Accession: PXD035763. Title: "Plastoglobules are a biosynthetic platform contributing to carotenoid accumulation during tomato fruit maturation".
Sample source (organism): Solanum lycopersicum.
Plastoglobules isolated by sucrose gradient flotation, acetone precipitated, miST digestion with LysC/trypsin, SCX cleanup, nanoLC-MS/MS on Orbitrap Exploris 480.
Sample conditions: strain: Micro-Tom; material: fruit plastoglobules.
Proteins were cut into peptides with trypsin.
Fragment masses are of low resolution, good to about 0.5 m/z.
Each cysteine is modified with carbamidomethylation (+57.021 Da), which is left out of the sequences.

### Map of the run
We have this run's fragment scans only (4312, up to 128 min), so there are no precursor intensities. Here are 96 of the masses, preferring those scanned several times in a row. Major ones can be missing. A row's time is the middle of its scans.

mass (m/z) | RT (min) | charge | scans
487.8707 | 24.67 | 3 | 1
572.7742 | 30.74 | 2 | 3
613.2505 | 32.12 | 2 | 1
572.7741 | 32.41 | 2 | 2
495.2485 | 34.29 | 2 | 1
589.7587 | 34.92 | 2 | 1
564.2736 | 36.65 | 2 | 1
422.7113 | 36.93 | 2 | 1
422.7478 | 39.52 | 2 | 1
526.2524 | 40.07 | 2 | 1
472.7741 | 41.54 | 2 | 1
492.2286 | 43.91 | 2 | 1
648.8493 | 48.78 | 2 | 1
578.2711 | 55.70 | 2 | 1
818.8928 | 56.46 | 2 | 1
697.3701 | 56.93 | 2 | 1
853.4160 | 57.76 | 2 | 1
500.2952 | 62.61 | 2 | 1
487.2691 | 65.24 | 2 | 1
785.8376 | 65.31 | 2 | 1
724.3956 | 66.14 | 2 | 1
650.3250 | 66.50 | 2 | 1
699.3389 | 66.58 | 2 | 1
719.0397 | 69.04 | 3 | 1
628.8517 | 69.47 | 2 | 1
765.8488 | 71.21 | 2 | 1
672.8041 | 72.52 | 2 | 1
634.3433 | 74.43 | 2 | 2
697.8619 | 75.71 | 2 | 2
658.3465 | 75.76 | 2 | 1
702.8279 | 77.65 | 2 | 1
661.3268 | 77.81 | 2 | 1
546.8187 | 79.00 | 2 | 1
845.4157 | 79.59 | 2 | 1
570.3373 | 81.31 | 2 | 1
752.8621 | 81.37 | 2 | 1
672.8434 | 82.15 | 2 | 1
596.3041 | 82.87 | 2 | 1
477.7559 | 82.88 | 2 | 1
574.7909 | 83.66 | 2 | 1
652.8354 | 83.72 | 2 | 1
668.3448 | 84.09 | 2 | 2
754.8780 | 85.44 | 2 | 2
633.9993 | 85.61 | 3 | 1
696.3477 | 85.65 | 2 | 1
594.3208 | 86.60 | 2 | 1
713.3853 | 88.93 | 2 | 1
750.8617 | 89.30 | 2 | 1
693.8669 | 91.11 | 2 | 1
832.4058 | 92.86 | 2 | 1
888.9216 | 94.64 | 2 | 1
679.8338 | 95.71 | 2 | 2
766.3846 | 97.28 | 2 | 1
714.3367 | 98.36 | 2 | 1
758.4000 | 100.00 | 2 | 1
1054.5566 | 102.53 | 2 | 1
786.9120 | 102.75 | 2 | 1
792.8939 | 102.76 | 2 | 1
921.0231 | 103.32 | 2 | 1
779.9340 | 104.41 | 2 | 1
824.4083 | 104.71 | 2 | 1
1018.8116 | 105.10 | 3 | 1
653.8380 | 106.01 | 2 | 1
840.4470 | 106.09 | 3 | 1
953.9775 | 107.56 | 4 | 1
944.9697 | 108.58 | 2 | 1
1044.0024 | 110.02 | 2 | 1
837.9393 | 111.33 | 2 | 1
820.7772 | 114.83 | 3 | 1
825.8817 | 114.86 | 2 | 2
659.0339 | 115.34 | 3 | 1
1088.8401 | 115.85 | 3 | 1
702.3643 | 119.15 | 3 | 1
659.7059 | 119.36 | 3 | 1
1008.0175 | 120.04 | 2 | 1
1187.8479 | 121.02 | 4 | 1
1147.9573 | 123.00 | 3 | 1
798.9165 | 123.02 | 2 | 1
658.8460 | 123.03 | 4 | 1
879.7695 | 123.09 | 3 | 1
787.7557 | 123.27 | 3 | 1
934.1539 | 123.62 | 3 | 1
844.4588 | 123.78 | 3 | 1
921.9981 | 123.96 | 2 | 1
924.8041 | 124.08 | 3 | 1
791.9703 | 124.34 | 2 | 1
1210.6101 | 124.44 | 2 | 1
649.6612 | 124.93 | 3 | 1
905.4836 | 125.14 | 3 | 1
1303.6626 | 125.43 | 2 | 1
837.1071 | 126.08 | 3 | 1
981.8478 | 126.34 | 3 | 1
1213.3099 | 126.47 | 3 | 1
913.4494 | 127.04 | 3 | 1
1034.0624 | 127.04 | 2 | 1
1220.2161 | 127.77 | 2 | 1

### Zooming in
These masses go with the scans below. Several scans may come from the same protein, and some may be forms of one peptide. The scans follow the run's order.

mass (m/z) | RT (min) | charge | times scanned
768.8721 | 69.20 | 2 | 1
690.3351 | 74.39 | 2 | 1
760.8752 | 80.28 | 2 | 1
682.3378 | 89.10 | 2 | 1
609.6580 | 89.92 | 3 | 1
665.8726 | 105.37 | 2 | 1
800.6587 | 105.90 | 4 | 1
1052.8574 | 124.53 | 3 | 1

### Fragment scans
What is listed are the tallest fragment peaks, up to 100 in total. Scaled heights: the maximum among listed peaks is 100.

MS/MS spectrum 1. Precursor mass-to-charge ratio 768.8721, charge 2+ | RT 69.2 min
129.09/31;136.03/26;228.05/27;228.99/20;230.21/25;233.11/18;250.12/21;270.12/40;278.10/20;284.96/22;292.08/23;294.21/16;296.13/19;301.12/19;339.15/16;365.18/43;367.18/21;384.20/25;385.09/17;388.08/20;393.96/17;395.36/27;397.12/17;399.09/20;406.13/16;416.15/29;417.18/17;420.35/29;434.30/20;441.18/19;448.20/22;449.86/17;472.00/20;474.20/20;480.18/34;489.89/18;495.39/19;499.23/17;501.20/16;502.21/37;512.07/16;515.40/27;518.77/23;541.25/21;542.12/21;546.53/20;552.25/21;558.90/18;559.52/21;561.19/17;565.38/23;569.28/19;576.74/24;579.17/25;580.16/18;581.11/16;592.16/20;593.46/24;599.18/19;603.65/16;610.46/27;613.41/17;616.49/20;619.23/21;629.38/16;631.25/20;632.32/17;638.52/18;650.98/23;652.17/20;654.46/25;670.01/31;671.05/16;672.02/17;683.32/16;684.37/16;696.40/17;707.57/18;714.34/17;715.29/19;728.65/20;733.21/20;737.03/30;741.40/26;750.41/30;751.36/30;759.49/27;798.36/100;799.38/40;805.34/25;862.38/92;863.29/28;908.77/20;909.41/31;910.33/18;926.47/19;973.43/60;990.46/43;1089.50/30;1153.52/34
Plausible peptides:
- VGLNYQGPEVDAM(ox)K [99%]
Source protein: SEC7 domain-containing protein (A0A3Q7GH03)
Peaks accounted for: 862.38 [y8], 973.43 [y9-NH3], 365.18 [y3], 990.46 [y9], 270.12 [b3], 480.18 [y4], 1153.52 [y10], 129.09 [a2], 863.29 [y8 iso1], 136.03 [imm(Y)], 805.34 [y7], 384.20 [b4], 579.17 [y5], 367.18 [b4-NH3], 715.29 [b7-NH3], 714.34 [b7-H2O], 294.21 [y2]

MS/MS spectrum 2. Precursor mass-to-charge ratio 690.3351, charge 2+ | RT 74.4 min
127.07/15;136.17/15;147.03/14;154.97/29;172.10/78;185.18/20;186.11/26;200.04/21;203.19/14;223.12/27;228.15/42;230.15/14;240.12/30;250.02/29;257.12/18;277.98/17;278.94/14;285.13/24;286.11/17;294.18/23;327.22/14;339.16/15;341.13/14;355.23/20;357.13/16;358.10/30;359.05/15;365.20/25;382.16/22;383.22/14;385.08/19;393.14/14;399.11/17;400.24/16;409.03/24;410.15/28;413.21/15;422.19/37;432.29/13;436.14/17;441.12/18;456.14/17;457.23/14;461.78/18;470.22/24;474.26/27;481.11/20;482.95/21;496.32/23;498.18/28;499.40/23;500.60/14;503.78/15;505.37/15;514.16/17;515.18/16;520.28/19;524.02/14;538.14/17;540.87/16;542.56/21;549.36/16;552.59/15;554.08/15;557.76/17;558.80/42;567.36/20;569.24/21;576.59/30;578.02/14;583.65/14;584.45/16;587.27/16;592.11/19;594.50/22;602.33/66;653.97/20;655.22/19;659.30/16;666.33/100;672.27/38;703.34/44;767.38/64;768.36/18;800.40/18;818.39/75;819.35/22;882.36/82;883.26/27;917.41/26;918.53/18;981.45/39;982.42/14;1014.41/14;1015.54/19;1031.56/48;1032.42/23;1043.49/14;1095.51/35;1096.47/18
Plausible peptides:
- GNINVDTPFGAM(ox)K [99%]
Source protein: Water stress and hypersensitive response domain-containing protein (A0A3Q7HJ62)
Peaks accounted for: 666.33 [y6], 882.36 [y8], 172.10 [b2], 767.38 [y7], 981.45 [y9], 422.19 [y4], 1095.51 [y10], 154.97 [b2-NH3], 498.18 [b5], 883.26 [y8 iso1], 365.20 [y3], 470.22 [a5], 285.13 [b3], 294.18 [y2], 382.16 [b4-NH3], 569.24 [y5], 1015.54 [b10], 1096.47 [y10 iso1], 768.36 [y7 iso1], 257.12 [a3], 399.11 [b4], 147.03 [y1], 982.42 [y9 iso1]

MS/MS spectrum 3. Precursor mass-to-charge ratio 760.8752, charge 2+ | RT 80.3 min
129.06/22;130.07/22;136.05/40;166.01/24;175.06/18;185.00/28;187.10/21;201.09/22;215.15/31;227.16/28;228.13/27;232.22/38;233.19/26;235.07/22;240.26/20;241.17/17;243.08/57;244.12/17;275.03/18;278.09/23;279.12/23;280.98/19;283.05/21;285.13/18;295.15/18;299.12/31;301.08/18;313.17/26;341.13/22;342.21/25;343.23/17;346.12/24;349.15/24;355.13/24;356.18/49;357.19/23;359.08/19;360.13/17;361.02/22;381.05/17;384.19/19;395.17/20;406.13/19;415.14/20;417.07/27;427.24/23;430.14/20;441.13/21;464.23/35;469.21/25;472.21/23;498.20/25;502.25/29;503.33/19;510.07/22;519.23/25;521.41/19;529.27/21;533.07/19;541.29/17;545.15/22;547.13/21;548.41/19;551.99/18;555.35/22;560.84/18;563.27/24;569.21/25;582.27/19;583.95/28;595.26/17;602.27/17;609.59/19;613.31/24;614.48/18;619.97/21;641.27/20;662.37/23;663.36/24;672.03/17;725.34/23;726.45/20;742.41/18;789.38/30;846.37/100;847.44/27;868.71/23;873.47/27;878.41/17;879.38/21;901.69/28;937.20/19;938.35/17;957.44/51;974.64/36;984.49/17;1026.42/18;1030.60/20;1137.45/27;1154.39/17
Compared with scan 1, the neutral mass is about 15.99 Da lighter. The peaks in common include that scan's b4. Shifted by that mass: scan 1's y2 to 278.09, y3 to 349.15, y4 to 464.23, y5 to 563.27, y7 to 789.38.
Plausible peptides:
- VGLNYQGPEVDAMK [99%]
Source protein: SEC7 domain-containing protein (A0A3Q7GH03)
Peaks accounted for: 846.37 [y8], 957.44 [y9-NH3], 356.18 [a4], 136.05 [imm(Y)], 974.64 [y9], 464.23 [y4], 789.38 [y7], 1137.45 [y10], 847.44 [y8 iso1], 569.21 [y10^2], 349.15 [y3], 563.27 [y5], 278.09 [y2], 129.06 [a2 or y1-H2O], 529.27 [b5-H2O], 395.17 [y7^2], 384.19 [b4]

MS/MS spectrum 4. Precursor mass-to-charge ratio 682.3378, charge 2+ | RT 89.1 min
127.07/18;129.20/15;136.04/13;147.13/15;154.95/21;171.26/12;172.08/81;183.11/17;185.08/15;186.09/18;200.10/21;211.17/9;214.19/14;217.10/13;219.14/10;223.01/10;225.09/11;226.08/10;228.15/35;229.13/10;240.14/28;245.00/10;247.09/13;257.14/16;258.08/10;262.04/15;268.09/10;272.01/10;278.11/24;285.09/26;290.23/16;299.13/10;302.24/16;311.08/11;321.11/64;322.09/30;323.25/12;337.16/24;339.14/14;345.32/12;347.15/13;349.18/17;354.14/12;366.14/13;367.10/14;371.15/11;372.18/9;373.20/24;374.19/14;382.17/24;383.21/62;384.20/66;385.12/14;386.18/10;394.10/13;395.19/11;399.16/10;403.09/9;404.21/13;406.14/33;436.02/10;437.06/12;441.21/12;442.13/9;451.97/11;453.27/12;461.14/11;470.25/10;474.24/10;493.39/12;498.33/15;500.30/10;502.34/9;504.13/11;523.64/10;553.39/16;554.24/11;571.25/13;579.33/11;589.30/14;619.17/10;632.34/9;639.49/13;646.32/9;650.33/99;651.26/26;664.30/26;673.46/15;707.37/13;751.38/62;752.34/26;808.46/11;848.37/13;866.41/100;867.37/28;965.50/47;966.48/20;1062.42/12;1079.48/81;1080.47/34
Compared with scan 2, the neutral mass is about 15.99 Da lighter. Shared peaks include scan 2's b2, b3, b4, b5 and y1. Moved by the same mass: scan 2's y2 to 278.11, y3 to 349.18, y4 to 406.14, y5 to 553.39, y6 to 650.33.
Plausible peptides:
- GNINVDTPFGAMK [99%]
Source protein: Water stress and hypersensitive response domain-containing protein (A0A3Q7HJ62)
Peaks accounted for: 866.41 [y8], 650.33 [y6], 172.08 [b2], 1079.48 [y10], 751.38 [y7], 965.50 [y9], 1080.47 [y10 iso1], 406.14 [y4], 867.37 [y8 iso1], 752.34 [y7 iso1], 651.26 [y6 iso1], 285.09 [b3], 278.11 [y2], 382.17 [b4-NH3], 154.95 [b2-NH3], 966.48 [y9 iso1], 349.18 [y3], 553.39 [y5], 257.14 [a3], 147.13 [y1], 498.33 [b5], 673.46 [prec-H2O^2], 848.37 [y8-H2O], 268.09 [b3-NH3], 470.25 [a5], 399.16 [b4]

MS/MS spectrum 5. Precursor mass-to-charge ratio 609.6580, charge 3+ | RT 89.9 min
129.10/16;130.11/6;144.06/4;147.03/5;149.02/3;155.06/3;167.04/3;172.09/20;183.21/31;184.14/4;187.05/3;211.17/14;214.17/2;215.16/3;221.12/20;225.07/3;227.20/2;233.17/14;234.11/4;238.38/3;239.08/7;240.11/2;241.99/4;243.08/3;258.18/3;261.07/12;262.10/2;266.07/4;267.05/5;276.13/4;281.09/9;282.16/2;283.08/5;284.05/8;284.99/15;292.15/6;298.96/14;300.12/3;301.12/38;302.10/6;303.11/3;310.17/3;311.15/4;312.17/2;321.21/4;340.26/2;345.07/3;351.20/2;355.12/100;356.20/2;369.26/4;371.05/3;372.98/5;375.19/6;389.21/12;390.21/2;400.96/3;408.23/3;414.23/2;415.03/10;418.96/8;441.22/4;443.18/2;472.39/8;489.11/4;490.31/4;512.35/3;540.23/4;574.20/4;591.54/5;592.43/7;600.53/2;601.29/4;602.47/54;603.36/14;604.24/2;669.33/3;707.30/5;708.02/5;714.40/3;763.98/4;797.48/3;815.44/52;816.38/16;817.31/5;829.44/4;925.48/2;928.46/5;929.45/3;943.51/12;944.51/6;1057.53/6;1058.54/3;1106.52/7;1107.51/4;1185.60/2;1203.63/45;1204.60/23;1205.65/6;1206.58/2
Plausible peptides:
- NGEIPIPYKPDIDVEK [99%]
Source protein: Water stress and hypersensitive response domain-containing protein (A0A3Q7HJ62)
Peaks accounted for: 602.47 [y10^2], 815.44 [y7], 1203.63 [y10], 301.12 [b3], 1204.60 [y10 iso1], 172.09 [b2], 816.38 [y7 iso1], 129.10 [y1-H2O], 603.36 [y5], 943.51 [y8], 284.05 [b3-NH3], 472.39 [y8^2], 1106.52 [y9], 375.19 [y3], 944.51 [y8 iso1], 283.08 [b3-H2O], 147.03 [y1], 490.31 [y4], 276.13 [y2], 144.06 [a2], 763.98 [y13^2], 1107.51 [y9 iso1], 258.18 [y2-H2O], 669.33 [b12^2], 155.06 [b2-NH3], 414.23 [b4], 604.24 [y5 iso1]

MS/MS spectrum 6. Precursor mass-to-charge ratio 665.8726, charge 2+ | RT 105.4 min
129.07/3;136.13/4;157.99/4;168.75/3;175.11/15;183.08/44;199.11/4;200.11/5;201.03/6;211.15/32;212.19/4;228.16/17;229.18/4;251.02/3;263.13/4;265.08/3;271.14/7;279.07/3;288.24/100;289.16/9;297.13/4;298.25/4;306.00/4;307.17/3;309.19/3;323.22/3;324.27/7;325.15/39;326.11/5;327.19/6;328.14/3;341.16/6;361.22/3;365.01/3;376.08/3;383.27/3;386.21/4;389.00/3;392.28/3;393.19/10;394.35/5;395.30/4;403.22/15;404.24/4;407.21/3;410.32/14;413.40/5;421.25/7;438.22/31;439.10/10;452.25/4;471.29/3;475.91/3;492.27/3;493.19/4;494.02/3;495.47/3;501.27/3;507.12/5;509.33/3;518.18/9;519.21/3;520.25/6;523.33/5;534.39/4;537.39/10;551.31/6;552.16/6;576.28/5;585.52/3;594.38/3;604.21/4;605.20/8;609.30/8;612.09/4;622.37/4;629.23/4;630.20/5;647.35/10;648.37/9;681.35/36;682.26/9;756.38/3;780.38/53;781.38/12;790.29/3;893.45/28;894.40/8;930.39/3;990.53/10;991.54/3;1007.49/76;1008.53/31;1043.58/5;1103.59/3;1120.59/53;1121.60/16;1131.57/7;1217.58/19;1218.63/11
Plausible peptides:
- IPLNLVYDDIR [99%]
Source protein: Water stress and hypersensitive response domain-containing protein (A0A3Q7HJ62)
Peaks accounted for: 288.24 [y2], 1007.49 [y8], 780.38 [y6], 1120.59 [y9], 183.08 [a2], 681.35 [y5], 211.15 [b2], 1008.53 [y8 iso1], 438.22 [b4], 893.45 [y7], 1217.58 [y10], 1121.60 [y9 iso1], 175.11 [y1], 403.22 [y3], 410.32 [a4], 781.38 [y6 iso1], 1218.63 [y10 iso1], 990.53 [y8-NH3], 439.10 [b4 iso1], 682.26 [y5 iso1], 518.18 [y4], 894.40 [y7 iso1], 421.25 [b4-NH3], 324.27 [b3], 271.14 [y2-NH3], 551.31 [b5], 1043.58 [b9], 523.33 [a5], 136.13 [imm(Y)], 404.24 [y3 iso1], 386.21 [y3-NH3], 534.39 [b5-NH3], 519.21 [y4 iso1], 1103.59 [y9-NH3], 501.27 [y4-NH3], 991.54 [y8-NH3 iso1]

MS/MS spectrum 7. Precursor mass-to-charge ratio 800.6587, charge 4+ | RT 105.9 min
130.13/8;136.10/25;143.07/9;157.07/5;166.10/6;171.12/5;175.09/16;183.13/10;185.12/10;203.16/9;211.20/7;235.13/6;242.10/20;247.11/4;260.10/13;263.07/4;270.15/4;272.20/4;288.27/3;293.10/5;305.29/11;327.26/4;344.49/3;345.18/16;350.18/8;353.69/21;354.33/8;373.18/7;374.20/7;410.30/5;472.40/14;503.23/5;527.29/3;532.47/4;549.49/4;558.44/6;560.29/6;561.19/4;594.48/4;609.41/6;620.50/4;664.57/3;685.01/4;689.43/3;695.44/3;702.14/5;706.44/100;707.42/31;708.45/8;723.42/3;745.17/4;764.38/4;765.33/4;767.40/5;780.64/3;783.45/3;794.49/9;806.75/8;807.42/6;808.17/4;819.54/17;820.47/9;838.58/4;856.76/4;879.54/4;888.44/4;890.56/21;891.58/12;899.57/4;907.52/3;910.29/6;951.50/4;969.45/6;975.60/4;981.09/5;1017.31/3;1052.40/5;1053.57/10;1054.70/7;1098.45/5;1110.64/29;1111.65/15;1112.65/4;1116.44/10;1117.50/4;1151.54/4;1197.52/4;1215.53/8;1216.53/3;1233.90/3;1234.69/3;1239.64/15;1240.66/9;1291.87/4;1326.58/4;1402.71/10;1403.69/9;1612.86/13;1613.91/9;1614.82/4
Plausible peptides:
- SPDIMKKVQAELVQVLGEGNLMEETDVAR [15%]
- YAPFPQGTLFGENM(ox)NALAATNRNFKLAAR [10%]
Peaks accounted for, assuming the first: 890.56 [b16^2], 819.54 [y7], 345.18 [y3], 175.09 [y1], 1402.71 [y13-H2O], 185.12 [b2], 820.47 [y7 iso1], 794.49 [b22^3], 1403.69 [y13-H2O iso1], 767.40 [y14^2], 899.57 [b8], 327.26 [y3-H2O], 783.45 [b7-NH3]

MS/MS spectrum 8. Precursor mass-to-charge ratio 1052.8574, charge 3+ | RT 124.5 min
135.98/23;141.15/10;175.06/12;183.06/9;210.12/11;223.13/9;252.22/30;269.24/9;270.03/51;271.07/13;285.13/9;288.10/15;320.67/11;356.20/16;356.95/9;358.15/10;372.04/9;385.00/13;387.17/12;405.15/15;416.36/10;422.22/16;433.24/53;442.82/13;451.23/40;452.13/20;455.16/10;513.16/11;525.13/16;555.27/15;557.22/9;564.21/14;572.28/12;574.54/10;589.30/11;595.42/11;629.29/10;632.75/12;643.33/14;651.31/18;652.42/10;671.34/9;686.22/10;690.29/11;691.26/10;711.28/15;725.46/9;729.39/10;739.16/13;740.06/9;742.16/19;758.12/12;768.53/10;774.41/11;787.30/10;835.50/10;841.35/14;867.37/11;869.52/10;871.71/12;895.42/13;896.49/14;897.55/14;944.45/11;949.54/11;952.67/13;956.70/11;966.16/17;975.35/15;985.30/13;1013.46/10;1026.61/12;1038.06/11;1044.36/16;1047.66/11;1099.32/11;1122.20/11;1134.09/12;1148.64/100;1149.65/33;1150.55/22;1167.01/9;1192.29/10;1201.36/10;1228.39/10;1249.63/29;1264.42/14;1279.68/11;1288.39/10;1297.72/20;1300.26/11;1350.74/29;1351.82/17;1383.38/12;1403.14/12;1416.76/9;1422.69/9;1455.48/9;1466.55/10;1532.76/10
Plausible peptides:
- (ac)-ASSYLPATTDSLAQASEATTPSEAISILYR [90%]
Source protein: SEC7 domain-containing protein (A0A3Q7GH03)
Peaks accounted for: 1148.64 [y10], 433.24 [y3-H2O], 270.03 [b3-H2O], 451.23 [y3 or b4], 1149.65 [y10 iso1], 1350.74 [y12], 1249.63 [y11 or b12], 135.98 [imm(Y)], 651.31 [y5], 1351.82 [y12 iso1], 288.10 [b3], 564.21 [b5 or y4], 643.33 [b6-H2O], 175.06 [y1], 835.50 [y7], 1532.76 [y14-H2O], 652.42 [y5 iso1], 183.06 [b2-H2O]

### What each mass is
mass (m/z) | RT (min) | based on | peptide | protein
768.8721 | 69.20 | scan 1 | VGLNYQGPEVDAM(ox)K | SEC7 domain-containing protein (A0A3Q7GH03)
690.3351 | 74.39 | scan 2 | GNINVDTPFGAM(ox)K | Water stress and hypersensitive response domain-containing protein (A0A3Q7HJ62)
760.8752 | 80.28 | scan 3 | VGLNYQGPEVDAMK | SEC7 domain-containing protein (A0A3Q7GH03)
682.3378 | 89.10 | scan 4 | GNINVDTPFGAMK | Water stress and hypersensitive response domain-containing protein (A0A3Q7HJ62)
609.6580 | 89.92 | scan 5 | NGEIPIPYKPDIDVEK | Water stress and hypersensitive response domain-containing protein (A0A3Q7HJ62)
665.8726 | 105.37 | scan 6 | IPLNLVYDDIR | Water stress and hypersensitive response domain-containing protein (A0A3Q7HJ62)
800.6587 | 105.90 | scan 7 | SPDIMKKVQAELVQVLGEGNLMEETDVAR (only a guess) | -
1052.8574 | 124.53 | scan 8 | (ac)-ASSYLPATTDSLAQASEATTPSEAISILYR | SEC7 domain-containing protein (A0A3Q7GH03)

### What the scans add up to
- Scans 1, 3 and 8: 2 peptides of SEC7 domain-containing protein (A0A3Q7GH03). These scans cover residues 2-31 and 275-288 of its 1919 residues.
- Scans 2, 4, 5 and 6: 3 peptides of Water stress and hypersensitive response domain-containing protein (A0A3Q7HJ62). These scans cover residues 123-133, 170-185 and 277-289 of its 348 residues.